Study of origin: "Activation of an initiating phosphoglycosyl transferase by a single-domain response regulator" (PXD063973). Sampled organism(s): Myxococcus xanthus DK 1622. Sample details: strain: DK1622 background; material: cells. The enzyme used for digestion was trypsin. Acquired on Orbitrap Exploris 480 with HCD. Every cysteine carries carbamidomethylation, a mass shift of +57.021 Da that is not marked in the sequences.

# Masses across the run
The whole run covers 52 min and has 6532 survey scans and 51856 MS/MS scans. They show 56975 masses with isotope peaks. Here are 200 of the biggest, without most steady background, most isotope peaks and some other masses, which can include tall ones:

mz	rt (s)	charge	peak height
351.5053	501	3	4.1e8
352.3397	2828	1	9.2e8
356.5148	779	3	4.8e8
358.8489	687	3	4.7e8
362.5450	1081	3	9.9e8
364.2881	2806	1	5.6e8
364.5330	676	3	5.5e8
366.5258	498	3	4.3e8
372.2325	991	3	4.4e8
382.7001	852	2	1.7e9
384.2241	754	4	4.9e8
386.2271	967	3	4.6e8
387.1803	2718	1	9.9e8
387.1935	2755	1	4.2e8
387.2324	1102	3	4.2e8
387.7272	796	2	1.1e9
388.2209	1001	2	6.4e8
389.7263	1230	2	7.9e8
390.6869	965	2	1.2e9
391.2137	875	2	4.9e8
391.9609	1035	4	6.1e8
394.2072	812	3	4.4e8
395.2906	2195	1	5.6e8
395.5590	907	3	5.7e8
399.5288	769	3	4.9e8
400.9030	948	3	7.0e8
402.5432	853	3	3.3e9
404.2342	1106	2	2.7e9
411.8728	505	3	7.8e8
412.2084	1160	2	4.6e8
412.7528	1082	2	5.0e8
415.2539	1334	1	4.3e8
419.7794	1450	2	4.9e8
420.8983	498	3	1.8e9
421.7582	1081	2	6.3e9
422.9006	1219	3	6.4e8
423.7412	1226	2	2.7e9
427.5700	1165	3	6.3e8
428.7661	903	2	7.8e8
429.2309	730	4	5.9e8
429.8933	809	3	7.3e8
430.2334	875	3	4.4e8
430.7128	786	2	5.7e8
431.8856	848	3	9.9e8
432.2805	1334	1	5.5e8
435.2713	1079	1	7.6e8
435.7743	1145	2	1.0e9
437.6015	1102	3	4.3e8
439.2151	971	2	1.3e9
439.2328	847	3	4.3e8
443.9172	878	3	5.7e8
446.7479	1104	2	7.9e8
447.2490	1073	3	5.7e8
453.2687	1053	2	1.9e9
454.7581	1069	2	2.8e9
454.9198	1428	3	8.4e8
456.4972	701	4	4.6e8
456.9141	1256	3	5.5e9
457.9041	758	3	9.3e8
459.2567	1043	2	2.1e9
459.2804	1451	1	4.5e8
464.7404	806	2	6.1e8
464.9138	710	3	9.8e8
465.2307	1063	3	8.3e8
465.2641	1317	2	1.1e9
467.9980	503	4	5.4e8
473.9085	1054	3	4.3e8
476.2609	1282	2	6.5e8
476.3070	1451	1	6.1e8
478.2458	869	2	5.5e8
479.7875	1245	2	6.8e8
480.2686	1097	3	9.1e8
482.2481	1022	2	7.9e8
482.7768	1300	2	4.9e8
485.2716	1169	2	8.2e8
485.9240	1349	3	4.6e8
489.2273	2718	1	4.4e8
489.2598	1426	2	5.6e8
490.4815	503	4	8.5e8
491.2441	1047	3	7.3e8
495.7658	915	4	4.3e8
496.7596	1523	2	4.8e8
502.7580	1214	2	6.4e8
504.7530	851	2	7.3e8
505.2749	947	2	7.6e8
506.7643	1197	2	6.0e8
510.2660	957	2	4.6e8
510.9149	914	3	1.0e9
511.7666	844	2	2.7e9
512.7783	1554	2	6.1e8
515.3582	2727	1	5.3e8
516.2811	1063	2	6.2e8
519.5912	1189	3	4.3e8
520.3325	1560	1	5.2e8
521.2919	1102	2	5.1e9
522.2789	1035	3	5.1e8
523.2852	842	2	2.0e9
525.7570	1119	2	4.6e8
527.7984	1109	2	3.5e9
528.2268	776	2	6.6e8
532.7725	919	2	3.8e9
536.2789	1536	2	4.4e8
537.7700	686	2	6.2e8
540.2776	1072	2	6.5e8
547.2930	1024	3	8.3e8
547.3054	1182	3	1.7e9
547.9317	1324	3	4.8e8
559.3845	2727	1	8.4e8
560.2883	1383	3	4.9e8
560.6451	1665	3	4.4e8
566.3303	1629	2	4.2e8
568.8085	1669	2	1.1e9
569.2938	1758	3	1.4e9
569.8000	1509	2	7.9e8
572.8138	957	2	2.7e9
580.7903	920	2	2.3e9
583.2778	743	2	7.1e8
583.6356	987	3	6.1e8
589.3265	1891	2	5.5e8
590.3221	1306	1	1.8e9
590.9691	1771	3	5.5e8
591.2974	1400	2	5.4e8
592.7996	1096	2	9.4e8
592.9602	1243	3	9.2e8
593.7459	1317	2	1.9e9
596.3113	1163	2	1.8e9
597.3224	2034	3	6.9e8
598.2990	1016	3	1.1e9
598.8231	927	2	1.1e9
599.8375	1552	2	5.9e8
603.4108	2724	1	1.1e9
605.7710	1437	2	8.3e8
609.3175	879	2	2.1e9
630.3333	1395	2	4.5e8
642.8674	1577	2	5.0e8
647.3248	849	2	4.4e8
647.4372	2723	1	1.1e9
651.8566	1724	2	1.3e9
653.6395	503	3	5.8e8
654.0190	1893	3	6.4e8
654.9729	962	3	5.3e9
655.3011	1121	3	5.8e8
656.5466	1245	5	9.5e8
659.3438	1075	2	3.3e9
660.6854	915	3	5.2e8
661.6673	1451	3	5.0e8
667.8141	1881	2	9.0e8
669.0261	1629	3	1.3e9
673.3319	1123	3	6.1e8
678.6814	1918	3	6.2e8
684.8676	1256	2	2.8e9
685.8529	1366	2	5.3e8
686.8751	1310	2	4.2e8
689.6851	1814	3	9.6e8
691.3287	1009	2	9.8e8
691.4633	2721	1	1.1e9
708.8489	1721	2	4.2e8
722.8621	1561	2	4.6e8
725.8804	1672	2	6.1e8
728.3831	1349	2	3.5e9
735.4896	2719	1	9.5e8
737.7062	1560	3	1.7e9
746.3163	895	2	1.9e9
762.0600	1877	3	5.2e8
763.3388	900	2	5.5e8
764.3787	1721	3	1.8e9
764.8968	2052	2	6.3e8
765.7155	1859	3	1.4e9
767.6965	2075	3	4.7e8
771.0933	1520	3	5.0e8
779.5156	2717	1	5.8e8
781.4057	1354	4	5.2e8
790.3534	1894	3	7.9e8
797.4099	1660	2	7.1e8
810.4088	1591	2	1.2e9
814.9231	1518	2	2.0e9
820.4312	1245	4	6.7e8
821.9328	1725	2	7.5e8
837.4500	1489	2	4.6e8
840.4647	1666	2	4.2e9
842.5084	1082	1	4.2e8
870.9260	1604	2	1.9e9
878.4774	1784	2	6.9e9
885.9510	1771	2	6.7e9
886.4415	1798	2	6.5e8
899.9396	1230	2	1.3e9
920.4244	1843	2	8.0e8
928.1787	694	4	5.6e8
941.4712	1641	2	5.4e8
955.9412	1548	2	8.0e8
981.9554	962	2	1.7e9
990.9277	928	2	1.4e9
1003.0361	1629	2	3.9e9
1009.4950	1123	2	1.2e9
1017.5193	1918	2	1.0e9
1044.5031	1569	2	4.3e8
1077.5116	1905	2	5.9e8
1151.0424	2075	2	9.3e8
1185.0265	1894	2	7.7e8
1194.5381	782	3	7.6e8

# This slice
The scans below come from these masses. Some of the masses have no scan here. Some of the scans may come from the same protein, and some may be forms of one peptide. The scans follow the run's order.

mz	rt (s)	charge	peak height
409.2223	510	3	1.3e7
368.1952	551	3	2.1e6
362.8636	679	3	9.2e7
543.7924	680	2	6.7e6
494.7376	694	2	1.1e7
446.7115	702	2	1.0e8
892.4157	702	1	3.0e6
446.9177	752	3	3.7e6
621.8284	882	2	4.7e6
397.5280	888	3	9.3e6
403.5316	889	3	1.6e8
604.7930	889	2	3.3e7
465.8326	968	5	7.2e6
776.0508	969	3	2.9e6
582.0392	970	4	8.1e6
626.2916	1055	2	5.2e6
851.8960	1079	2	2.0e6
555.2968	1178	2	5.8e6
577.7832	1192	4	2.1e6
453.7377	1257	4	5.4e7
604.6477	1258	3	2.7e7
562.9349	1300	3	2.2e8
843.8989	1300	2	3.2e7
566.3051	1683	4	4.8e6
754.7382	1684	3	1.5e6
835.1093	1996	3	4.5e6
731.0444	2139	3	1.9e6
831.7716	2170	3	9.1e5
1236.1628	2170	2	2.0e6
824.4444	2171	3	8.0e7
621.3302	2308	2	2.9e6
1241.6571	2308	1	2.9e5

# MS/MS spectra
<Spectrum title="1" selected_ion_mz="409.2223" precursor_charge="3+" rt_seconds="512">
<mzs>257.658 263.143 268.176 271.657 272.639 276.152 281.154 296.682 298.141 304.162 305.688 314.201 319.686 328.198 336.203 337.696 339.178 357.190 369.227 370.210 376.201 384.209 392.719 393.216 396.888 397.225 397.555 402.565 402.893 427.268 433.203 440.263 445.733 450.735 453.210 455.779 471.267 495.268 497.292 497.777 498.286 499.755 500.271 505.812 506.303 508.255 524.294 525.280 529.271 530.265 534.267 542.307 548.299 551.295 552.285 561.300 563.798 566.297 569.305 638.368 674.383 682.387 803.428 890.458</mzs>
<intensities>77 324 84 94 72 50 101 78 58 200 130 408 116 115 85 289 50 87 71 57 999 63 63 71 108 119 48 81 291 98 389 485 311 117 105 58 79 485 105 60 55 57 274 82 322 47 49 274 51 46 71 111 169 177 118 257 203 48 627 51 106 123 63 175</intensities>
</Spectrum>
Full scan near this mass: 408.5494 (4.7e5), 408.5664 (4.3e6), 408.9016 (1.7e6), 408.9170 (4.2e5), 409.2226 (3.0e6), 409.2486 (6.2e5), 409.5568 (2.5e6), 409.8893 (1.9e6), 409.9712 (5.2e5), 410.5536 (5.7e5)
Ion assignments: 304.162 = y2 +ER | 433.203 = y3 +E | 561.300 = y4 +K | 281.154 = y4++ | 674.383 = y5 +L | 337.696 = y5++ | 803.428 = y6 +E | 890.458 = y7 +S | 445.733 = y7++ | 495.268 = y8++ +V | 563.798 = y9++ +H | 376.201 = y9+++ | 336.203 = b3 +VHV | 272.639 = y4-NH3++ | 534.267 = b5-H2O | 453.210 = internal HVSE | 500.271 = internal ELKE
Shortlist:
1) VHVSELKEER (prob. 99%)
Source protein: Small ribosomal subunit protein bS1 (rpsA, Q1D5U8)

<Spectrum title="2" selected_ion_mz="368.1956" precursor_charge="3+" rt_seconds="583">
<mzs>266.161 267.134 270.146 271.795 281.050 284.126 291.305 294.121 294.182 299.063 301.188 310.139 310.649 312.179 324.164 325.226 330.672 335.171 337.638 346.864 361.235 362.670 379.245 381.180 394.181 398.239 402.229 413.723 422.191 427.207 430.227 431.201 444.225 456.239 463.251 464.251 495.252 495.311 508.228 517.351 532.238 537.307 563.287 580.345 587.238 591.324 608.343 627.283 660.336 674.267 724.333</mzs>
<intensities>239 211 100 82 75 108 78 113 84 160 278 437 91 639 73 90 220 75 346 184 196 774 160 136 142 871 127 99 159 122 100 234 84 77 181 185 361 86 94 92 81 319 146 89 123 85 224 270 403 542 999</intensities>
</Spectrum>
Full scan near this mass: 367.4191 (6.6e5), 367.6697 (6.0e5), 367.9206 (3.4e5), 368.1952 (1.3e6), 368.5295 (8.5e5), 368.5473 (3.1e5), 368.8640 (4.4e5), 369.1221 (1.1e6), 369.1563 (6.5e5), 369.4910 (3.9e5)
Ion assignments: 294.182 = y2 +FK | 627.283 = y5 +GEM[Oxidation] | 724.333 = y6 +P | 362.670 = y6++ | 431.201 = y7++ +H | 495.252 = y8++ +K | 379.245 = b3 +IKH | 563.287 = y5-CH4SO | 660.336 = y6-CH4SO | 330.672 = y6-CH4SO++ | 422.191 = y7-H2O++ | 463.251 = y8-CH4SO++ | 361.235 = b3-H2O | 346.864 = prec-CH4SO+++ | 284.126 = internal PGE
Shortlist:
1) IKHPGEM[Oxidation]FK (prob. 99%)
Source protein: Small ribosomal subunit protein bS1 (rpsA, Q1D5U8)
Probably mixed in: KM[Oxidation]MTATLSCDHR [z=4] - 312.179 = y2 | 427.207 = y3 | 508.228 = b4 | 587.238 = y4 | 674.267 = y5

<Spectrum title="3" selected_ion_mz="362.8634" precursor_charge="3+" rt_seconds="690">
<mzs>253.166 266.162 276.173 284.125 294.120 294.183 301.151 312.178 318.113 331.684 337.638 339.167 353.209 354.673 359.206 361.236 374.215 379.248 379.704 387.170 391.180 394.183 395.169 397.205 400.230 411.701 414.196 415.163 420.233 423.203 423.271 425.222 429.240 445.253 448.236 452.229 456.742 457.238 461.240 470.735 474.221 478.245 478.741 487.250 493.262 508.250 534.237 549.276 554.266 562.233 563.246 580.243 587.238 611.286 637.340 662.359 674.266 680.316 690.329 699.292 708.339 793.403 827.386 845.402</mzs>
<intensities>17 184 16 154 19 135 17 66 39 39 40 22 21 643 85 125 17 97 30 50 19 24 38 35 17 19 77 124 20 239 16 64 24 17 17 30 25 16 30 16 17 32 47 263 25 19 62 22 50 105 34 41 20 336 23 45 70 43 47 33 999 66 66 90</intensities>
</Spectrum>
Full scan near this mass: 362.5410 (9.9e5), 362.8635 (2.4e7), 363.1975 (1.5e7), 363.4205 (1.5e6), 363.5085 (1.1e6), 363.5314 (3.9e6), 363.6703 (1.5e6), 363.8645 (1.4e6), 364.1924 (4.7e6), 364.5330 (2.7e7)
Compared with scan 2, this peptide measures about 16.00 Da lighter. The peaks in common include scan 2's b3 and y2. Moved by the same mass, divided by the ion's charge: scan 2's y5 to 611.286, y6 to 708.339, y6++ to 354.673, y7++ to 423.203, y8++ to 487.250.
Ion assignments: 294.183 = y2 +FK | 425.222 = y3 +M | 554.266 = y4 +E | 611.286 = y5 +G | 708.339 = y6 +P | 354.673 = y6++ | 845.402 = y7 +H | 423.203 = y7++ | 487.250 = y8++ +K | 379.248 = b3 +IKH | 662.359 = b6 +PGE | 331.684 = b6++ | 793.403 = b7 +M | 397.205 = b7++ | 470.735 = b8++ +F | 276.173 = y2-H2O | 690.329 = y6-H2O | 827.386 = y7-H2O | 414.196 = y7-H2O++ | 478.245 = y8-H2O++ | 478.741 = y8-NH3++ | 361.236 = b3-H2O | 266.162 = internal KH | 284.125 = internal PGE | 318.113 = internal GEM | 415.163 = internal PGEM | 420.233 = internal KHPG | 562.233 = internal PGEMF
Shortlist:
1) IKHPGEMFK (prob. 99%)
Source protein: Small ribosomal subunit protein bS1 (rpsA, Q1D5U8)

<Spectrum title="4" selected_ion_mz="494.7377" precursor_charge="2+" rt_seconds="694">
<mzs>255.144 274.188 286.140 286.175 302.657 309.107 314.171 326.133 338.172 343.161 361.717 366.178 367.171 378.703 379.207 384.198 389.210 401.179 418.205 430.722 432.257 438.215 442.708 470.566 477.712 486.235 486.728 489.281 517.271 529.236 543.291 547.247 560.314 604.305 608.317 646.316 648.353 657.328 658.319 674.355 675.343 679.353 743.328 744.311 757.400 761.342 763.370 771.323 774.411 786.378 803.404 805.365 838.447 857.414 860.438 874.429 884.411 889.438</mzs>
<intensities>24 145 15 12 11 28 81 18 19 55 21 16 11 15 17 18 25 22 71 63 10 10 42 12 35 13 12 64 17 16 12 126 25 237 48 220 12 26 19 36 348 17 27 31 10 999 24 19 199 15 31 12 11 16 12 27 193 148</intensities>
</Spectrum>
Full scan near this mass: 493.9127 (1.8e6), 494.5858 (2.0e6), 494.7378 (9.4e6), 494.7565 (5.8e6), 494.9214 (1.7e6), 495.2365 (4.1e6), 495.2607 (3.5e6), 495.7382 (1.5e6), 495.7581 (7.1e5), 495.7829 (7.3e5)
Ion assignments: 418.205 = y3 +NER | 547.247 = y4 +E | 646.316 = y5 +V | 761.342 = y6 +D | 874.429 = y7 +I | 343.161 = b3 +NID | 401.179 = y3-NH3 | 529.236 = y4-H2O | 743.328 = y6-H2O | 744.311 = y6-NH3 | 326.133 = b3-NH3
Shortlist:
1) NIDVENER (prob. 99%)
Source protein: Small ribosomal subunit protein bS1 (rpsA, Q1D5U8)

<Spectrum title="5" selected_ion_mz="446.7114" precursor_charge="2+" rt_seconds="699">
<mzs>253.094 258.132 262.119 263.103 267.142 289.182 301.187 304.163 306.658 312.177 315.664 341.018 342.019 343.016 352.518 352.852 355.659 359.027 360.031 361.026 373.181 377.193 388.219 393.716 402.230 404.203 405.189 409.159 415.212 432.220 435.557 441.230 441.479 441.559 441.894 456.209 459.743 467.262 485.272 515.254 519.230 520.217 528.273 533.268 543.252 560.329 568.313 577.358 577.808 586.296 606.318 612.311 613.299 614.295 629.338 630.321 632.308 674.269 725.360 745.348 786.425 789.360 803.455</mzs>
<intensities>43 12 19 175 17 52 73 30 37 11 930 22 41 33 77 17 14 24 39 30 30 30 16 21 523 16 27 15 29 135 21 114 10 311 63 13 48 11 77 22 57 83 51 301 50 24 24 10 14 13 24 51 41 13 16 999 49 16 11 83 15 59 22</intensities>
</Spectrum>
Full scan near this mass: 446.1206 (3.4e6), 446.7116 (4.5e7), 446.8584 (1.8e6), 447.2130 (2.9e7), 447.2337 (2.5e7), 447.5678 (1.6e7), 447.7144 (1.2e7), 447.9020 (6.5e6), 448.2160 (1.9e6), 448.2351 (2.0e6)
Ion assignments: 304.163 = y2 +ER | 432.220 = y3 +Q | 533.268 = y4 +T | 630.321 = y5 +P | 315.664 = y5++ | 745.348 = y6 +D | 373.181 = y6++ | 263.103 = b2 +FD | 515.254 = y4-H2O | 258.132 = y4-H2O++ | 612.311 = y5-H2O | 613.299 = y5-NH3 | 306.658 = y5-H2O++ | 456.209 = internal PTQE
Shortlist:
1) FDPTQER (prob. 99%)
Source protein: Small ribosomal subunit protein bS1 (rpsA, Q1D5U8)
Probably mixed in: NFM[Oxidation]PSPGK [z=2] - 262.119 = b2 | 301.187 = y3 | 388.219 = y4 | 485.272 = y5 | 632.308 = y6

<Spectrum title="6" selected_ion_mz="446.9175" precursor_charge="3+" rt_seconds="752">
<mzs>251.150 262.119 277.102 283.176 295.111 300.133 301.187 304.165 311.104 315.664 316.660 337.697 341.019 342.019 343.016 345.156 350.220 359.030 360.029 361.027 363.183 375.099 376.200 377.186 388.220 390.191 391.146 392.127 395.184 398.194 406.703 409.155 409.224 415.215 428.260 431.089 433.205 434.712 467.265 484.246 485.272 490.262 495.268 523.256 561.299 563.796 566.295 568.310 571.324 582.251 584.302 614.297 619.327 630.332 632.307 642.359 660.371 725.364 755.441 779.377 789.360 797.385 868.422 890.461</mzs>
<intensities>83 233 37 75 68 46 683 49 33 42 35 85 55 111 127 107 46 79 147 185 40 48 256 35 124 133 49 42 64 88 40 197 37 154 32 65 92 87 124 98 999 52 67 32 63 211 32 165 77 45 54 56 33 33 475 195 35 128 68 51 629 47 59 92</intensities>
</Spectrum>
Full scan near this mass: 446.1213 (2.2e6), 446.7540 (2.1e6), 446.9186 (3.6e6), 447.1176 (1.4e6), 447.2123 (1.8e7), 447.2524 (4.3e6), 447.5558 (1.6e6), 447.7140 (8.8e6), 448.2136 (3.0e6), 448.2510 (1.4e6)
Compared with scan 1, this peptide measures about 113.09 Da heavier. Shared peaks include scan 1's y2, y3, y4, y5++, y7, y8++, y9++ and y9+++.
Ion assignments: 304.165 = y2 +ER | 433.205 = y3 +E | 561.299 = y4 +K | 337.697 = y5++ +L | 890.461 = y7 +SE | 495.268 = y8++ +V | 563.796 = y9++ +H | 376.200 = y9+++ | 409.224 = y10+++ +V | 350.220 = b3 +LVH
Shortlist:
1) LVHVSELKEER (prob. 90%)
Source protein: Small ribosomal subunit protein bS1 (rpsA, Q1D5U8)

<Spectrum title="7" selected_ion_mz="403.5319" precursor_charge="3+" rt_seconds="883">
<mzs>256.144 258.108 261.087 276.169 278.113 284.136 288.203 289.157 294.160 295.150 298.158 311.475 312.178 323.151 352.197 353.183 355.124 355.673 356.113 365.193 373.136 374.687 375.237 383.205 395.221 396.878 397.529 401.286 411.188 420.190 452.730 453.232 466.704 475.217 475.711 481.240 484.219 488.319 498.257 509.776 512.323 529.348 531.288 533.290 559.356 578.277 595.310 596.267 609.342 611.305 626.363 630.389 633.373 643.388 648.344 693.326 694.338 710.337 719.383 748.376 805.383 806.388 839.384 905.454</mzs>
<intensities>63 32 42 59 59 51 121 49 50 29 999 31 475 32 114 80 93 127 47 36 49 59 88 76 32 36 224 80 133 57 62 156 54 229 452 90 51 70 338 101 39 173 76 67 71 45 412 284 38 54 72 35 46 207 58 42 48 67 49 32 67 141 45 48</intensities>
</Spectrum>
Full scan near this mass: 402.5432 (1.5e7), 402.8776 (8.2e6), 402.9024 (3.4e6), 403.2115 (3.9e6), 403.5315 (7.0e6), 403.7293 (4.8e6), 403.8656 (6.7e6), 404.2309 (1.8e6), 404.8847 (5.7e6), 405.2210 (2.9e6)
Ion assignments: 312.178 = y2 +HR | 498.257 = y3 +W | 595.310 = y4 +P | 298.158 = y4++ | 710.337 = y5 +D | 355.673 = y5++ | 839.384 = y6 +E | 420.190 = y6++ | 484.219 = y7++ +Q | 323.151 = y7+++ | 295.150 = y2-NH3 | 411.188 = y6-H2O++ | 475.217 = y7-H2O++ | 475.711 = y7-NH3++ | 352.197 = b3-H2O | 353.183 = b3-NH3 | 481.240 = b4-H2O | 596.267 = b5-H2O | 693.326 = b6-H2O | 397.529 = prec-H2O+++ | 258.108 = internal QE | 355.124 = internal QED-H2O | 373.136 = internal QED
Shortlist:
1) QIQEDPWHR (prob. 99%)
Source protein: Small ribosomal subunit protein bS1 (rpsA, Q1D5U8)
Probably mixed in: ERPPPAALVTR [z=3] - 276.169 = y2 | 375.237 = y3 | 383.205 = b3 | 488.319 = y4 | 559.356 = y5 | 630.389 = y6 | 648.344 = b6 | 719.383 = b7

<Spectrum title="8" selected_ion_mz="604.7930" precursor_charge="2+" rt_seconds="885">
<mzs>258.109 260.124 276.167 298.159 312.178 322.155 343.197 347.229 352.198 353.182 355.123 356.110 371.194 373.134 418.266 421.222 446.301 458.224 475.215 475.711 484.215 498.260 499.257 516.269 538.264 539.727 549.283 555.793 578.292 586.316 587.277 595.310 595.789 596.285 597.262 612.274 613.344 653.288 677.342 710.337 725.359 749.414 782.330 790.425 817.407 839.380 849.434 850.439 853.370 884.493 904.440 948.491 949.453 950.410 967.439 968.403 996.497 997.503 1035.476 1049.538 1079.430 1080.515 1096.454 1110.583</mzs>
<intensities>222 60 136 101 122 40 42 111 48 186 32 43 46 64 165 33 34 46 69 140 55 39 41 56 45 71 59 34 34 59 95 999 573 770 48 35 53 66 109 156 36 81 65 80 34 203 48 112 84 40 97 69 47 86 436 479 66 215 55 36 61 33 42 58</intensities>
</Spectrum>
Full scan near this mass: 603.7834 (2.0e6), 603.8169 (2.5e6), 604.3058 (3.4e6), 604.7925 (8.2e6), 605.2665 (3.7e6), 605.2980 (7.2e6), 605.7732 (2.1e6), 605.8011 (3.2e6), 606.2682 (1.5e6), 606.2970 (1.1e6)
The same neutral mass as scan 7, in a different charge state and at about the same time. Shared peaks include scan 7's y2, y3, y4, y4++, y5 and y6.
Ion assignments: 312.178 = y2 +HR | 498.260 = y3 +W | 595.310 = y4 +P | 298.159 = y4++ | 710.337 = y5 +D | 839.380 = y6 +E | 967.439 = y7 +Q | 1080.515 = y8 +I | 499.257 = b4 | 950.410 = y7-NH3 | 475.215 = y7-H2O++ | 475.711 = y7-NH3++ | 352.198 = b3-H2O | 353.182 = b3-NH3 | 595.789 = prec-H2O++ | 596.285 = prec-NH3++ | 258.109 = internal QE | 355.123 = internal QED-H2O | 371.194 = internal IQE | 373.134 = internal QED
Shortlist:
1) QIQEDPWHR (prob. 99%)
Source protein: Small ribosomal subunit protein bS1 (rpsA, Q1D5U8)

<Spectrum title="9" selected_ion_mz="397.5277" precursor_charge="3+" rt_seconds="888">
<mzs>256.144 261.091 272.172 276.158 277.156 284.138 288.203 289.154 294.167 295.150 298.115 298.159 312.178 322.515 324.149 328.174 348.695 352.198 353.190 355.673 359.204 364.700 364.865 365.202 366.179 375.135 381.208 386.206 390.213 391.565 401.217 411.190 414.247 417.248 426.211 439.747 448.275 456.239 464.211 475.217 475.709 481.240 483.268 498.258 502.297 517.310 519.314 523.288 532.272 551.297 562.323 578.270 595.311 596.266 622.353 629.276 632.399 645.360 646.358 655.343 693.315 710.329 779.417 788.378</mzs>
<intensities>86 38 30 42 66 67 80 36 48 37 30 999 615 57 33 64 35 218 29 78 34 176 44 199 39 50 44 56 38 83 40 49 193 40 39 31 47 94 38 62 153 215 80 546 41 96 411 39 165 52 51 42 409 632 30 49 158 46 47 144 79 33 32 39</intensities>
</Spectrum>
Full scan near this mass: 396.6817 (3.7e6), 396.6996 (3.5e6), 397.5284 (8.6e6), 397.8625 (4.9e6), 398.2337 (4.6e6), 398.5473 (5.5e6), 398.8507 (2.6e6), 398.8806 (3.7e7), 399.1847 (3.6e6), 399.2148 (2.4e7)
Relative to scan 8, this peptide measures about 18.01 Da lighter. Shared peaks include scan 8's y2, y3, y4, y4++ and y5. Moved by the same mass: that scan's b4 to 481.240.
Ion assignments: 312.178 = y2 +HR | 498.258 = y3 +W | 595.311 = y4 +P | 298.159 = y4++ | 710.329 = y5 +D | 355.673 = y5++ | 411.190 = y6++ +E[Dehydrated] | 475.217 = y7++ +Q | 481.240 = b4 | 596.266 = b5 +D | 693.315 = b6 +P | 294.167 = y2-H2O | 295.150 = y2-NH3 | 352.198 = b3-H2O | 464.211 = b4-NH3 | 256.144 = internal PW-CO | 284.138 = internal PW
Shortlist:
1) QIQE[Dehydrated]DPWHR (prob. 90%)
Source protein: Small ribosomal subunit protein bS1 (rpsA, Q1D5U8)

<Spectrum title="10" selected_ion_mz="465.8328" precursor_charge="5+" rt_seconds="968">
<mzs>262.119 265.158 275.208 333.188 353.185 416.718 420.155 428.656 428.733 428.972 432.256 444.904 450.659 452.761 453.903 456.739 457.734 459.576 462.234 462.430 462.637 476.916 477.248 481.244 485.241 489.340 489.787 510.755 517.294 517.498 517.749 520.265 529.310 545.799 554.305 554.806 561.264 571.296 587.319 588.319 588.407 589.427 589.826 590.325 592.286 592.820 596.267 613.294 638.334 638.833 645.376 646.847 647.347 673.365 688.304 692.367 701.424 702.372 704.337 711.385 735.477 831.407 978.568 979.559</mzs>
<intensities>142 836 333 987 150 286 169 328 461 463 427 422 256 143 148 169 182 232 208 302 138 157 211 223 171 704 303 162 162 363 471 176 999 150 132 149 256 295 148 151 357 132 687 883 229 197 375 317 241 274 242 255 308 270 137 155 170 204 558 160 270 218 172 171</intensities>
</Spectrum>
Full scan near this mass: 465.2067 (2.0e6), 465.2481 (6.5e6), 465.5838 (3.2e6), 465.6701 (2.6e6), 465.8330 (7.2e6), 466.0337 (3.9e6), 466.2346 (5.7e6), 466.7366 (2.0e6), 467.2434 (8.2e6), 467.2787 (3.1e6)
Ion assignments: 333.188 = y3 +GTR | 432.256 = y4 +V | 529.310 = y5 +P | 265.158 = y5++ | 692.367 = y6 +Y | 476.916 = y12+++ | 571.296 = y14+++ +PW | 353.185 = b3-NH3 | 481.244 = b4-H2O | 596.267 = b5-H2O | 462.234 = prec-H2O^5 | 462.430 = prec-NH3^5 | 477.248 = y12+++ iso1
Shortlist:
1) QIQEDPWHRADEKYPVGTR (prob. 90%)
Source protein: Small ribosomal subunit protein bS1 (rpsA, Q1D5U8)

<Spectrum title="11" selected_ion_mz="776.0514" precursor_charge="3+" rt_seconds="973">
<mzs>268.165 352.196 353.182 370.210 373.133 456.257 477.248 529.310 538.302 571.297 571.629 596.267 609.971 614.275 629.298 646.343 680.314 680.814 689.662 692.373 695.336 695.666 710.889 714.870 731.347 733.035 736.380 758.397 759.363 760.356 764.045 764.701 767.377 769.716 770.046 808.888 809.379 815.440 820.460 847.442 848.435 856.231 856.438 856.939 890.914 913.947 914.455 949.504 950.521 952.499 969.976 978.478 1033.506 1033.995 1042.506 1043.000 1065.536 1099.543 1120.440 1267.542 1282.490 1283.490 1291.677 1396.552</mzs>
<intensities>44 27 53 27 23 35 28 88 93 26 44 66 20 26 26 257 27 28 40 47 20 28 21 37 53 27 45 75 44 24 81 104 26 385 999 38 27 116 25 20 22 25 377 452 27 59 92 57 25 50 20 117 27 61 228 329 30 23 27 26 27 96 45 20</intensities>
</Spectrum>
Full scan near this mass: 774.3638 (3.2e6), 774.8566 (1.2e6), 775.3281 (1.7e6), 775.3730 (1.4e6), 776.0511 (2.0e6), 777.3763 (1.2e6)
Ion assignments: 529.310 = y5 | 692.373 = y6 +Y | 820.460 = y7 +K | 949.504 = y8 +E | 1291.677 = y11 +RAD | 646.343 = y11++ | 714.870 = y12++ +H | 856.438 = y14++ +PW | 913.947 = y15++ +D | 978.478 = y16++ +E | 1042.506 = y17++ +Q | 695.336 = y17+++ | 733.035 = y18+++ +I | 370.210 = b3 +QIQ | 614.275 = b5 +ED | 847.442 = y14-H2O++ | 1033.506 = y17-H2O++ | 1033.995 = y17-NH3++ | 352.196 = b3-H2O | 353.182 = b3-NH3 | 596.267 = b5-H2O | 680.314 = b11-NH3++ | 808.888 = b13-NH3++ | 769.716 = prec-H2O+++ | 770.046 = prec-NH3+++ | 373.133 = internal QED | 680.814 = b11-NH3++ iso1 | 695.666 = y17+++ iso1 | 856.939 = y14++ iso1 | 914.455 = y15++ iso1 | 1043.000 = y17++ iso1
Shortlist:
1) QIQEDPWHRADEKYPVGTR isolated at M+1 (prob. 99%)
Source protein: Small ribosomal subunit protein bS1 (rpsA, Q1D5U8)

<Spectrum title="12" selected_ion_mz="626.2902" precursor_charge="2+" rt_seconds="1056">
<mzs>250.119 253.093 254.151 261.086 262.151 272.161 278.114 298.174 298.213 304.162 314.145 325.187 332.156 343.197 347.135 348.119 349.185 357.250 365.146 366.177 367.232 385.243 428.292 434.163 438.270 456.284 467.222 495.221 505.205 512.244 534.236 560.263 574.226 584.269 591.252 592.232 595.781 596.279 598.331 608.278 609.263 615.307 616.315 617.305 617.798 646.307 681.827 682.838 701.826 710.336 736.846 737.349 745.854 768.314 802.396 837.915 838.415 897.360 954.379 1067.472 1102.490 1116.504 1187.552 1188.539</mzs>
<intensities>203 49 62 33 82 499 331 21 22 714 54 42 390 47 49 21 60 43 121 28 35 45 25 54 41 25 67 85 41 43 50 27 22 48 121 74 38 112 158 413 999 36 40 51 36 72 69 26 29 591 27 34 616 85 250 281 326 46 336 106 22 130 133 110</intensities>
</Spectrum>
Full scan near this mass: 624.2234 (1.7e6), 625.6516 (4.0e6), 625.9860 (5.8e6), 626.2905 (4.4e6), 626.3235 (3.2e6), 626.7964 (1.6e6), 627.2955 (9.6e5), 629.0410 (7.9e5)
Ion assignments: 304.162 = y2 +RE | 467.222 = y3 +Y | 768.314 = y6 +GED | 897.360 = y7 +E | 954.379 = y8 +G | 1067.472 = y9 +I | 534.236 = y9++ | 298.213 = b3 +ALI
Shortlist:
1) ALIGEGEDYRE (prob. 90%)
Source protein: Small ribosomal subunit protein bS1 (rpsA, Q1D5U8)

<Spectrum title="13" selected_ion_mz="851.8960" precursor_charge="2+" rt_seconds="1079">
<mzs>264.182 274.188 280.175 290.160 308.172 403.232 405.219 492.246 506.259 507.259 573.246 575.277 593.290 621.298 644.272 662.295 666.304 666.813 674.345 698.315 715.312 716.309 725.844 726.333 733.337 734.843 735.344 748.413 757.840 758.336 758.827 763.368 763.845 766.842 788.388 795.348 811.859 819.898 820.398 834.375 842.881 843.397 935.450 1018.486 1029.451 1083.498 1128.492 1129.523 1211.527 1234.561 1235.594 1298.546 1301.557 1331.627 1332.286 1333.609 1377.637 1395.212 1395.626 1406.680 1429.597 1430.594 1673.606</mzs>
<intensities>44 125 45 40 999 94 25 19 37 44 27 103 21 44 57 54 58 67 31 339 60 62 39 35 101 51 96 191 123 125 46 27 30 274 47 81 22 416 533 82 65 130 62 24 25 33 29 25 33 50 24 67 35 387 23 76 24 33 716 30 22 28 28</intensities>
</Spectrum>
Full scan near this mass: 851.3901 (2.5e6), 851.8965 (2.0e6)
Ion assignments: 274.188 = y2 +VR | 403.232 = y3 +E | 575.277 = y5 +GD | 674.345 = y6 +V | 788.388 = y7 +N | 935.450 = y8 +F | 1211.527 = y10 +EM[Oxidation] | 1298.546 = y11 +S | 1395.626 = y12 +P | 698.315 = y12++ | 766.842 = y13++ +H | 795.348 = y14++ +G | 308.172 = b3 +IGH | 405.219 = b4 +P | 621.298 = b6 +SE | 1029.451 = b9 +M[Oxidation]FN | 1128.492 = b10 +V | 1429.597 = b13 +GDE | 715.312 = b13++ | 1234.561 = y11-CH4SO | 1331.627 = y12-CH4SO | 1377.637 = y12-H2O | 734.843 = y13-CH4SO++ | 757.840 = y13-H2O++ | 758.336 = y13-NH3++ | 290.160 = b3-H2O | 280.175 = a3 | 819.898 = prec-CH4SO++ | 842.881 = prec-H2O++ | 843.397 = prec-NH3++ | 820.398 = prec-CH4SO++ iso1 | 1430.594 = b13 iso1
Shortlist:
1) IGHPSEM[Oxidation]FNVGDEVR (prob. 99%)
Source protein: Small ribosomal subunit protein bS1 (rpsA, Q1D5U8)

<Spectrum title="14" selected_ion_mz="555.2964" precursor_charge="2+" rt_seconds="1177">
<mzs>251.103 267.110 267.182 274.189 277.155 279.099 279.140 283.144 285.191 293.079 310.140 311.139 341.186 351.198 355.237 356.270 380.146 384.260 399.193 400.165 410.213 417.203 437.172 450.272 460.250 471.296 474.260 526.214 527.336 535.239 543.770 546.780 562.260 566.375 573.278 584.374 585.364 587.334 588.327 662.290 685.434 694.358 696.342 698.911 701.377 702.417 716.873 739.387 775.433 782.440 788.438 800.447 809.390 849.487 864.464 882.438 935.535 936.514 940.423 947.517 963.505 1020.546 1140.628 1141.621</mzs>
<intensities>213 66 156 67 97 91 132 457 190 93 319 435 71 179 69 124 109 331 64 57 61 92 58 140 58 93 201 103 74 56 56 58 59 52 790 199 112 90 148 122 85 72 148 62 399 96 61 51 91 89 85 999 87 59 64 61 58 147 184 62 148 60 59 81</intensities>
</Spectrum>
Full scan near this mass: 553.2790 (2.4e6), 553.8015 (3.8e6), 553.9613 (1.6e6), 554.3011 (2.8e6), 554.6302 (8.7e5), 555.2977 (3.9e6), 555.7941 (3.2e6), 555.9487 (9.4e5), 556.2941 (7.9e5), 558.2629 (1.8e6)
Ion assignments: 310.140 = y3 +YGA | 526.214 = y5 +TD | 285.191 = b3 +GKV | 384.260 = b4 +V | 471.296 = b5 +S | 584.374 = b6 +I | 685.434 = b7 +T | 800.447 = b8 +D | 963.505 = b9 +Y | 1020.546 = b10 +G | 267.182 = b3-H2O | 566.375 = b6-H2O | 782.440 = b8-H2O | 546.780 = prec-NH3++ | 380.146 = internal TDY
Shortlist:
1) GKVVSITDYGA (prob. 99%)
Source protein: Small ribosomal subunit protein bS1 (rpsA, Q1D5U8)

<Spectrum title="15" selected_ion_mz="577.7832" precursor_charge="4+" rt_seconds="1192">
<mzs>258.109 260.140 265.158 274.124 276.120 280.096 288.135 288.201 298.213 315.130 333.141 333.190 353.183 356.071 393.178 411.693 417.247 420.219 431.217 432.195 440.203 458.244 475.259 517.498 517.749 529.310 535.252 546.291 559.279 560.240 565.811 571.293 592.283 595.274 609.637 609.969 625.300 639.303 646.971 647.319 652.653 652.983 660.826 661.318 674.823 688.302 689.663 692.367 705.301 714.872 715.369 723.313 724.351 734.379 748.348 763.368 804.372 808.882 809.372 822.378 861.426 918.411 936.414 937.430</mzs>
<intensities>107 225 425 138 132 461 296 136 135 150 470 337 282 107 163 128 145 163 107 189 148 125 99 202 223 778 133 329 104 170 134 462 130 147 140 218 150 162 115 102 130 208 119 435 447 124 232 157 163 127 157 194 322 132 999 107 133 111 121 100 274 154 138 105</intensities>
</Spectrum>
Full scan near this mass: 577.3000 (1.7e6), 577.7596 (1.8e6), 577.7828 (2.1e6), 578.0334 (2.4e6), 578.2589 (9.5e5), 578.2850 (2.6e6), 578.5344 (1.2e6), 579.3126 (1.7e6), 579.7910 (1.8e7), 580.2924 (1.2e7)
Ion assignments: 288.201 = y2 +LR | 417.247 = y3 +E | 546.291 = y4 +E | 661.318 = y5 +D | 748.348 = y6 +S | 861.426 = y7 +I | 431.217 = y7++ | 565.811 = y10++ +VAV | 639.303 = b11++ | 674.823 = b12++ +A | 724.351 = b13++ +V | 937.430 = b17-H2O++ | 315.130 = internal AQD
Shortlist:
1) YAQDKDKEAEVAVISDEELR (prob. 90%)
Source protein: Uncharacterized protein (MXAN_7390, Q1CVS6)

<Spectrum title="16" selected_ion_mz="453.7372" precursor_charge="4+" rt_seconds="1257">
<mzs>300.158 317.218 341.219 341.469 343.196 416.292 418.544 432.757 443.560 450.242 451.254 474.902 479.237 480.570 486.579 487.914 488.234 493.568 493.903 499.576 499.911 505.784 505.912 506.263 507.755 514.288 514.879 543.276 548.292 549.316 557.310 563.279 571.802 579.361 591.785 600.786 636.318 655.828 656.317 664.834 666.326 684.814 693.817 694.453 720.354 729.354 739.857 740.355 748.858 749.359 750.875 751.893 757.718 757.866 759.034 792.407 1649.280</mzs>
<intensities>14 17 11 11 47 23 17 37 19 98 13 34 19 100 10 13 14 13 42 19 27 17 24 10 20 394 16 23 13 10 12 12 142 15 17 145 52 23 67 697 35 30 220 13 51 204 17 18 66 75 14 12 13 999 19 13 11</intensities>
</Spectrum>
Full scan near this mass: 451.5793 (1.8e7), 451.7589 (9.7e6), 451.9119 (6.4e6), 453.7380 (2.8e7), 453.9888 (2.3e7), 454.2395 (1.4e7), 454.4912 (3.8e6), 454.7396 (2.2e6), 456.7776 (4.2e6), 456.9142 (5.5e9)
Ion assignments: 579.361 = y4 | 432.757 = y6++ +RE | 514.288 = y7++ +Y | 343.196 = y7+++ | 571.802 = y8++ +D | 636.318 = y9++ +E | 664.834 = y10++ +G | 443.560 = y10+++ | 729.354 = y11++ +E | 486.579 = y11+++ | 757.866 = y12++ +G | 543.276 = y13+++ +I | 655.828 = y10-H2O++ | 656.317 = y10-NH3++ | 720.354 = y11-H2O++ | 748.858 = y12-H2O++ | 749.359 = y12-NH3++ | 300.158 = internal IGE
Shortlist:
1) ALIGEGEDYREYLRK (prob. 99%)
Source protein: Small ribosomal subunit protein bS1 (rpsA, Q1D5U8)

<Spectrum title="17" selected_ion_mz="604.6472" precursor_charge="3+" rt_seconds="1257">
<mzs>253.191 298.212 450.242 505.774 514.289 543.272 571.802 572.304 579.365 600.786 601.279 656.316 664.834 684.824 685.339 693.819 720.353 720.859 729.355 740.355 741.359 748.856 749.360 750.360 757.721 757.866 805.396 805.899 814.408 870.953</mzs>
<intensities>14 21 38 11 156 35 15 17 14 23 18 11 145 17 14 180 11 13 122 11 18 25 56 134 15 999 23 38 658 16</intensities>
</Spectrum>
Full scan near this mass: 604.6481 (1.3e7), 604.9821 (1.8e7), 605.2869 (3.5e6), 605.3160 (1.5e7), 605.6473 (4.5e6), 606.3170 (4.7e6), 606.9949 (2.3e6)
The same neutral mass as scan 16, at another charge and at about the same time. Shared peaks include that scan's y4, y7++, y8++, y10++, y11++, y12++ and y13+++.
Ion assignments: 579.365 = y4 | 514.289 = y7++ +YRE | 571.802 = y8++ +D | 664.834 = y10++ +GE | 729.355 = y11++ +E | 757.866 = y12++ +G | 814.408 = y13++ +I | 543.272 = y13+++ | 870.953 = y14++ +L | 298.212 = b3 +ALI | 505.774 = y7-NH3++ | 656.316 = y10-NH3++ | 720.353 = y11-H2O++ | 748.856 = y12-H2O++ | 749.360 = y12-NH3++ | 805.396 = y13-H2O++ | 805.899 = y13-NH3++ | 572.304 = y8++ iso1 | 720.859 = y11-H2O++ iso1
Shortlist:
1) ALIGEGEDYREYLRK (prob. 99%)
Source protein: Small ribosomal subunit protein bS1 (rpsA, Q1D5U8)

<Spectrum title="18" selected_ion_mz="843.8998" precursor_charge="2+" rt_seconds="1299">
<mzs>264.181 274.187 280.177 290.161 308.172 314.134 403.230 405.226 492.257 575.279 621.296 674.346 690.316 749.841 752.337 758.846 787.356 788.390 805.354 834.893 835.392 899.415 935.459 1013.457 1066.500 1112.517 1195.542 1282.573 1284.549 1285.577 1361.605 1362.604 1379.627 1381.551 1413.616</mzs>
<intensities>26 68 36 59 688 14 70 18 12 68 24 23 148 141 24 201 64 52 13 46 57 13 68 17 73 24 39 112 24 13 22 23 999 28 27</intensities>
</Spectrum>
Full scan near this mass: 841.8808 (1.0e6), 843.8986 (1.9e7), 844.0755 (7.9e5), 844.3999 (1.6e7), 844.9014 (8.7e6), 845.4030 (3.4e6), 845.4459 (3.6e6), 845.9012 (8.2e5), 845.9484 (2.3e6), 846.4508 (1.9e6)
Against scan 13, this peptide measures about 15.99 Da lighter. Recurring here: scan 13's b4, b6, y2, y3, y5, y6, y7 and y8. Moved by the same mass: scan 13's b9 to 1013.457, b10 to 1112.517, b13 to 1413.616, y10 to 1195.542, y11 to 1282.573.
Ion assignments: 274.187 = y2 +VR | 403.230 = y3 +E | 575.279 = y5 +GD | 674.346 = y6 +V | 788.390 = y7 +N | 935.459 = y8 +F | 1066.500 = y9 +M | 1195.542 = y10 +E | 1282.573 = y11 +S | 1379.627 = y12 +P | 690.316 = y12++ | 758.846 = y13++ +H | 787.356 = y14++ +G | 308.172 = b3 +IGH | 405.226 = b4 +P | 492.257 = b5 +S | 621.296 = b6 +E | 752.337 = b7 +M | 899.415 = b8 +F | 1013.457 = b9 +N | 1112.517 = b10 +V | 1413.616 = b13 +GDE | 1361.605 = y12-H2O | 1362.604 = y12-NH3 | 749.841 = y13-H2O++ | 290.161 = b3-H2O | 280.177 = a3 | 834.893 = prec-H2O++ | 835.392 = prec-NH3++ | 314.134 = internal PSE
Shortlist:
1) IGHPSEMFNVGDEVR (prob. 99%)
Source protein: Small ribosomal subunit protein bS1 (rpsA, Q1D5U8)

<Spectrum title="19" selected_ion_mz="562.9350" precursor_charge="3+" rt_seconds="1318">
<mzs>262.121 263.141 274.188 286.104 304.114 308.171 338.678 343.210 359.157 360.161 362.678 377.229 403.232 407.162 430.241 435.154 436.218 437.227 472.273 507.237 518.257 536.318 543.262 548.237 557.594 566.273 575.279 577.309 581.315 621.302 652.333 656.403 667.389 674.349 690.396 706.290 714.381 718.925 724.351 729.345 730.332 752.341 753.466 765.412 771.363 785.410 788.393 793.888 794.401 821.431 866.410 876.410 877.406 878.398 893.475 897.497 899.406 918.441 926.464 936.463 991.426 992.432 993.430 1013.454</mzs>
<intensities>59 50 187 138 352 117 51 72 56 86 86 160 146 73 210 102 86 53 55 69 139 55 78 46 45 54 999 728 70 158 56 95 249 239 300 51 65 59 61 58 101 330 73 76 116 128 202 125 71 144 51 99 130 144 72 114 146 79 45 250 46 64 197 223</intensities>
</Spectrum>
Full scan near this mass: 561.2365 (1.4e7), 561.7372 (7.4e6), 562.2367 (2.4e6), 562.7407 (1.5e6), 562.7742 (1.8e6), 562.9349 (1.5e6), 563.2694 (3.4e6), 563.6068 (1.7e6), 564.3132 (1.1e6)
The same neutral mass as scan 18, in a different charge state and at about the same time. Recurring here: scan 18's b7, b8, b9, y2, y3, y5, y6 and y7.
Ion assignments: 274.188 = y2 +VR | 403.232 = y3 +E | 518.257 = y4 +D | 575.279 = y5 +G | 674.349 = y6 +V | 788.393 = y7 +N | 308.171 = b3 +IGH | 621.302 = b6 +PSE | 752.341 = b7 +M | 899.406 = b8 +F | 1013.454 = b9 +N | 771.363 = y7-NH3 | 918.441 = y8-NH3 | 724.351 = a7 | 706.290 = internal PSEMFN
Shortlist:
1) IGHPSEMFNVGDEVR (prob. 99%)
Source protein: Small ribosomal subunit protein bS1 (rpsA, Q1D5U8)

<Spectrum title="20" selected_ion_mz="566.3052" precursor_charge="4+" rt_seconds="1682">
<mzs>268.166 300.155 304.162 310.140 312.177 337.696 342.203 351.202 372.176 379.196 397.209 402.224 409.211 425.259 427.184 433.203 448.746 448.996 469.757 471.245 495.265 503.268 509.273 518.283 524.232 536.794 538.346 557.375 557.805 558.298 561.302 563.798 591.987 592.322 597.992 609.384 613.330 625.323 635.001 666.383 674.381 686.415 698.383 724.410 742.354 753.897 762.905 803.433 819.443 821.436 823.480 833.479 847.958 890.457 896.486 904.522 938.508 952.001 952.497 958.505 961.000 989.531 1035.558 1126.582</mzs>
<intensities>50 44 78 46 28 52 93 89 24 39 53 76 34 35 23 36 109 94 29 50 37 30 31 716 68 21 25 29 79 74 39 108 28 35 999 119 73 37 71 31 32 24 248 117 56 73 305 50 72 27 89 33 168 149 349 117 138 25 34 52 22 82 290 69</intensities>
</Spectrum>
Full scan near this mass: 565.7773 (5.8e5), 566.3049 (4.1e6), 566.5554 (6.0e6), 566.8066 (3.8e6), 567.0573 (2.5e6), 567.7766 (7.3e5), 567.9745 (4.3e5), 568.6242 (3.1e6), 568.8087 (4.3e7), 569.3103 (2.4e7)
Compared with scan 6, the neutral mass is about 923.46 Da heavier. Shared peaks include that scan's y2, y3, y4, y5++, y7, y8++ and y9++.
Ion assignments: 304.162 = y2 +ER | 433.203 = y3 +E | 561.302 = y4 +K | 674.381 = y5 +L | 337.696 = y5++ | 803.433 = y6 +E | 890.457 = y7 +S | 989.531 = y8 +V | 495.265 = y8++ | 1126.582 = y9 +H | 563.798 = y9++ | 613.330 = y10++ +V | 698.383 = y12++ +GL | 762.905 = y13++ +E | 819.443 = y14++ +I | 847.958 = y15++ +G | 896.486 = y16++ +P | 597.992 = y16+++ | 961.000 = y17++ +E | 342.203 = b3 +VEI | 471.245 = b4 +E | 625.323 = b6 +PG | 753.897 = y13-H2O++ | 952.001 = y17-H2O++ | 952.497 = y17-NH3++ | 268.166 = internal PGI | 300.155 = internal GIE | 372.176 = internal EIE | 397.209 = internal IEPG
Shortlist:
1) VEIEPGIEGLVHVSELKEER (prob. 99%)
Source protein: Small ribosomal subunit protein bS1 (rpsA, Q1D5U8)

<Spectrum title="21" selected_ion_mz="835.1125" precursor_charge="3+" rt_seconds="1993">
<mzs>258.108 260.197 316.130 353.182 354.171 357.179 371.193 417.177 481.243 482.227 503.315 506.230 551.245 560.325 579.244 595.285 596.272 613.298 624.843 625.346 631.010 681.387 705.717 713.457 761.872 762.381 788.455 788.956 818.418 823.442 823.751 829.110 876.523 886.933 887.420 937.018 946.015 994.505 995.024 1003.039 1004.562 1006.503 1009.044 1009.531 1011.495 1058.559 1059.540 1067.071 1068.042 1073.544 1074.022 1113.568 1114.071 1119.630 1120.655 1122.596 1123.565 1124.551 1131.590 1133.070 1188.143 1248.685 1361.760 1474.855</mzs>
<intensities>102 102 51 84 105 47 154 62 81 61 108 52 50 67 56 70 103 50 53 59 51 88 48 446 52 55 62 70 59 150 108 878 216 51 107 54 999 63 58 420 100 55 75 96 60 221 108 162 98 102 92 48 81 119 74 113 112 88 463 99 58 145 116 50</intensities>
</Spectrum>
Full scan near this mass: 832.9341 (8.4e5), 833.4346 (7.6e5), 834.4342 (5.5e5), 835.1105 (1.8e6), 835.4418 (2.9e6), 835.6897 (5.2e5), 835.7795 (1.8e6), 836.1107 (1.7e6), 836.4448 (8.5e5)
Ion assignments: 260.197 = y2 +IK | 503.315 = y5 +GSV | 713.457 = y7 +PI | 876.523 = y8 +Y | 1119.630 = y10 +DK | 560.325 = y10++ | 1248.685 = y11 +E | 624.843 = y11++ | 1361.760 = y12 +L | 681.387 = y12++ | 1474.855 = y13 +L | 788.455 = y14++ +T | 946.015 = y16++ +PW[Dioxidation] | 1003.039 = y17++ +N | 1067.071 = y18++ +Q | 1131.590 = y19++ +E | 1188.143 = y20++ +I | 371.193 = b3 +QIE | 613.298 = b5 +QN | 937.018 = y16-H2O++ | 1058.559 = y18-NH3++ | 1122.596 = y19-H2O++ | 353.182 = b3-H2O | 354.171 = b3-NH3 | 481.243 = b4-H2O | 482.227 = b4-NH3 | 595.285 = b5-H2O | 596.272 = b5-NH3 | 1124.551 = b9-H2O | 886.933 = b14-H2O++ | 887.420 = b14-NH3++ | 1113.568 = b19-H2O++ | 829.110 = prec-H2O+++ | 258.108 = internal EQ | 316.130 = internal PW[Dioxidation] | 417.177 = internal PW[Dioxidation]T | 625.346 = y11++ iso1 | 788.956 = y14++ iso1 | 1114.071 = b19-H2O++ iso1
Shortlist:
1) QIEQNPW[Dioxidation]TLLEDKYPIGSVIK (prob. 90%)
Source protein: Small ribosomal subunit protein bS1 (rpsA, Q1D5U8)

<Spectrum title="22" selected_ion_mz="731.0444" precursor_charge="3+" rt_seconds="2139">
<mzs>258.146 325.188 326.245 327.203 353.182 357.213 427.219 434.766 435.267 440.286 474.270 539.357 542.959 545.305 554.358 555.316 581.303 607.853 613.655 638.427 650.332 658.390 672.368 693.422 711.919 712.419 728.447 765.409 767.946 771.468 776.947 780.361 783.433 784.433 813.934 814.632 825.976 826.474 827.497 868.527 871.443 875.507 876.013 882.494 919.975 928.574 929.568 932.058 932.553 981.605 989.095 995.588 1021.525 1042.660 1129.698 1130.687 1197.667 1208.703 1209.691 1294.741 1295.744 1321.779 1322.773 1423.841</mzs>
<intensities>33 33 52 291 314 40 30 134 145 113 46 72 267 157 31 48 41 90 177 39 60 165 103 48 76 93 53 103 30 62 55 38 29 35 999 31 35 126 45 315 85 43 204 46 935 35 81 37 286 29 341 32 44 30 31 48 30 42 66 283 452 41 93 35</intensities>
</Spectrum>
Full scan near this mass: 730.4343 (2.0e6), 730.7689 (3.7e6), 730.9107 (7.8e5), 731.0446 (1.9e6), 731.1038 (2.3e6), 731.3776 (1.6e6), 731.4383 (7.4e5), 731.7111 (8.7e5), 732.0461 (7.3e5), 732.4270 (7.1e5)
Ion assignments: 258.146 = y5++ | 607.853 = y11++ | 672.368 = y12++ +E | 765.409 = y13++ +W | 813.934 = y14++ +P | 871.443 = y15++ +D | 919.975 = y16++ +P | 613.655 = y16+++ | 353.182 = b3 +[Gln->pyro-Glu]-QLQ | 1197.667 = y11-NH3 | 325.188 = a3
Shortlist:
1) [Gln->pyro-Glu]-QLQPDPWETLSERLPVGSR (prob. 90%)
Source protein: Small ribosomal subunit protein bS1 (rpsA, Q1D5U8)
Probably mixed in: NVILVVEKPSELPLIAEVAR [z=3] - 327.203 = b3 | 440.286 = b4 | 474.270 = y4 | 539.357 = b5 | 545.305 = y5 | 638.427 = b6 | 658.390 = y6 | 771.468 = y7 | 868.527 = y8 | 981.605 = y9 | 1294.741 = y12 | 1321.779 = b12

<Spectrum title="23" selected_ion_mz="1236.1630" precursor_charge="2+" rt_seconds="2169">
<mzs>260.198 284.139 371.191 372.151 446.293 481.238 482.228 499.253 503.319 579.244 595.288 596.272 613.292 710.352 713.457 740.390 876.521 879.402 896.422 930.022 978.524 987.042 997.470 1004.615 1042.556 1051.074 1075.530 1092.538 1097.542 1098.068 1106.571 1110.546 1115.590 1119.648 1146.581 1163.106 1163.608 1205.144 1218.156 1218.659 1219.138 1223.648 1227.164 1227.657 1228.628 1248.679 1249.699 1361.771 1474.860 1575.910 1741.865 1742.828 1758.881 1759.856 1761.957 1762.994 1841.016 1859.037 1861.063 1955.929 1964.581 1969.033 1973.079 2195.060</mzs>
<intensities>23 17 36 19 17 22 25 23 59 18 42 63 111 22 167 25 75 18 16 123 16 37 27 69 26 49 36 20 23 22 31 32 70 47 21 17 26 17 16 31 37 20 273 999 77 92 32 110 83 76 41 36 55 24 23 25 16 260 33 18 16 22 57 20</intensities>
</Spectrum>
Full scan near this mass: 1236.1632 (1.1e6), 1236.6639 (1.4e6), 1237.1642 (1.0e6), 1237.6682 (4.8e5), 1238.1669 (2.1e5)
Compared with scan 21, this peptide measures about 32.00 Da lighter. Shared peaks include that scan's y2, y5, y7, y8, y10, y11, y12 and y13. Shifted by that mass, divided by the ion's charge: scan 21's y16++ to 930.022, y17++ to 987.042, y18++ to 1051.074, y19++ to 1115.590.
Ion assignments: 260.198 = y2 +IK | 446.293 = y4 +SV | 503.319 = y5 +G | 713.457 = y7 +PI | 876.521 = y8 +Y | 1004.615 = y9 +K | 1119.648 = y10 +D | 1248.679 = y11 +E | 1361.771 = y12 +L | 1474.860 = y13 +L | 1575.910 = y14 +T | 1761.957 = y15 +W | 1859.037 = y16 +P | 930.022 = y16++ | 1973.079 = y17 +N | 987.042 = y17++ | 1051.074 = y18++ +Q | 1115.590 = y19++ +E | 371.191 = b3 +QIE | 499.253 = b4 +Q | 613.292 = b5 +N | 710.352 = b6 +P | 896.422 = b7 +W | 997.470 = b8 +T | 1110.546 = b9 +L | 1223.648 = b10 +L | 1758.881 = b14 | 1969.033 = b16 +PI | 1106.571 = b19++ +GSV | 1163.106 = b20++ +I | 1841.016 = y16-H2O | 978.524 = y17-NH3++ | 1042.556 = y18-NH3++ | 1163.608 = y20-NH3++ | 481.238 = b4-H2O | 482.228 = b4-NH3 | 595.288 = b5-H2O | 596.272 = b5-NH3 | 879.402 = b7-NH3 | 1092.538 = b9-H2O | 1741.865 = b14-NH3 | 2195.060 = b19-NH3 | 1097.542 = b19-H2O++ | 1098.068 = b19-NH3++ | 1227.164 = prec-H2O++ | 1227.657 = prec-NH3++ | 284.139 = internal PW | 372.151 = internal EQN
Shortlist:
1) QIEQNPWTLLEDKYPIGSVIK (prob. 99%)
Source protein: Small ribosomal subunit protein bS1 (rpsA, Q1D5U8)

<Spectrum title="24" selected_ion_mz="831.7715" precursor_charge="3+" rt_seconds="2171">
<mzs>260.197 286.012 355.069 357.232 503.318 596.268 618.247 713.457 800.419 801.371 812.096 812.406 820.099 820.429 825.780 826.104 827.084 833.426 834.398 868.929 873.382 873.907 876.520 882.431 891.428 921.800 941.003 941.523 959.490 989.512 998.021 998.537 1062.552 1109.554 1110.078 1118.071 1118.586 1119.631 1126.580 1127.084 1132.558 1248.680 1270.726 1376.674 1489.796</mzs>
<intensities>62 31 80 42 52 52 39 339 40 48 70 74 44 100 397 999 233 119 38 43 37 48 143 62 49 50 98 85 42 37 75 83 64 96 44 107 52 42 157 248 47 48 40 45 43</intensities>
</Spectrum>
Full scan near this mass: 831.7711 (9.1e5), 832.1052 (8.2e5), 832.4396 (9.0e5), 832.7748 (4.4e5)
Ion assignments: nothing assigned
Shortlist: not identified

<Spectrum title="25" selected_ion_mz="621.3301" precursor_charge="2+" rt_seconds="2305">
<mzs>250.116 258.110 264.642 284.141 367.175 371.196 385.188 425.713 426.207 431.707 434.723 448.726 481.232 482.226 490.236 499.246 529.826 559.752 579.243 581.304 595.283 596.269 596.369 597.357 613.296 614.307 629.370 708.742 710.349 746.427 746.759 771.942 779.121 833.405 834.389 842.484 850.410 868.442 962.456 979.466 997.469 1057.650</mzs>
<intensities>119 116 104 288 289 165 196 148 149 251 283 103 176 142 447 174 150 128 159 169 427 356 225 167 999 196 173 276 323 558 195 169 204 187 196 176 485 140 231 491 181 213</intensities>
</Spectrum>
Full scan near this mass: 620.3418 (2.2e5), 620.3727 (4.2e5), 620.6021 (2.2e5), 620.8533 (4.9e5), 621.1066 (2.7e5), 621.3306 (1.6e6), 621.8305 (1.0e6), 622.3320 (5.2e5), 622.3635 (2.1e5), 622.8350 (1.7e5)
Relative to scan 23, the neutral mass is about 1229.67 Da lighter. The peaks in common include scan 23's b3, b4, b5, b6 and b8. Shifted by that mass: scan 23's y16 to 629.370 (y5 here).
Ion assignments: 629.370 = y5 | 371.196 = b3 +QIE | 499.246 = b4 +Q | 613.296 = b5 +N | 710.349 = b6 +P | 997.469 = b8 +WT | 481.232 = b4-H2O | 482.226 = b4-NH3 | 595.283 = b5-H2O | 596.269 = b5-NH3 | 979.466 = b8-H2O | 367.175 = internal PWT-H2O | 385.188 = internal PWT
Shortlist:
1) QIEQNPWTLL (prob. 99%)
Source protein: Small ribosomal subunit protein bS1 (rpsA, Q1D5U8)

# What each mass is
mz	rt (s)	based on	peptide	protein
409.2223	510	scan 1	VHVSELKEER	rpsA
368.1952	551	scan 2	IKHPGEM[Oxidation]FK	rpsA
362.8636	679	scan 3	IKHPGEMFK	rpsA
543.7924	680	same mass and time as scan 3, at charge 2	IKHPGEMFK	rpsA
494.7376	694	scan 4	NIDVENER	rpsA
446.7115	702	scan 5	FDPTQER	rpsA
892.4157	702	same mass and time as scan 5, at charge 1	FDPTQER	rpsA
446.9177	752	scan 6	LVHVSELKEER	rpsA
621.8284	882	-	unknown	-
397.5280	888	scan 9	QIQE[Dehydrated]DPWHR	rpsA
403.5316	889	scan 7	QIQEDPWHR	rpsA
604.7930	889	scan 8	QIQEDPWHR	rpsA
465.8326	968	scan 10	QIQEDPWHRADEKYPVGTR	rpsA
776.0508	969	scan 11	QIQEDPWHRADEKYPVGTR isolated at M+1	rpsA
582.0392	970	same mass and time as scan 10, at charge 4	QIQEDPWHRADEKYPVGTR	rpsA
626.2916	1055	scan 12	ALIGEGEDYRE	rpsA
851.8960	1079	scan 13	IGHPSEM[Oxidation]FNVGDEVR	rpsA
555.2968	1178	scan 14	GKVVSITDYGA	rpsA
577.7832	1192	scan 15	YAQDKDKEAEVAVISDEELR	Uncharacterized protein (Q1CVS6)
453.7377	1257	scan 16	ALIGEGEDYREYLRK	rpsA
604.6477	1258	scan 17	ALIGEGEDYREYLRK	rpsA
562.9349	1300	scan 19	IGHPSEMFNVGDEVR	rpsA
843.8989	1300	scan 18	IGHPSEMFNVGDEVR	rpsA
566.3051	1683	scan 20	VEIEPGIEGLVHVSELKEER	rpsA
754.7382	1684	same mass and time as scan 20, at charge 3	VEIEPGIEGLVHVSELKEER	rpsA
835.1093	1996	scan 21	QIEQNPW[Dioxidation]TLLEDKYPIGSVIK	rpsA
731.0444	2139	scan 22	[Gln->pyro-Glu]-QLQPDPWETLSERLPVGSR	rpsA
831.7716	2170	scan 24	unknown	-
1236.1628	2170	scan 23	QIEQNPWTLLEDKYPIGSVIK	rpsA
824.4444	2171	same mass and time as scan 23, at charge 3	QIEQNPWTLLEDKYPIGSVIK	rpsA
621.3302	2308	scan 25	QIEQNPWTLL	rpsA
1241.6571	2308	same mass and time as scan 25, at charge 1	QIEQNPWTLL	rpsA

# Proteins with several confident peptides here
- Scans 1, 2, 3, 4, 5, 6, 7, 8, 9, 10, 11, 12, 13, 14, 16, 17, 18, 19, 20, 21, 22, 23 and 25: 15 peptides of Small ribosomal subunit protein bS1 (rpsA, Q1D5U8). These scans cover residues 244-258, 264-270, 277-295, 298-308, 364-384, 418-426, 437-444, 451-469, 484-503 and 537-551 of its 570 residues.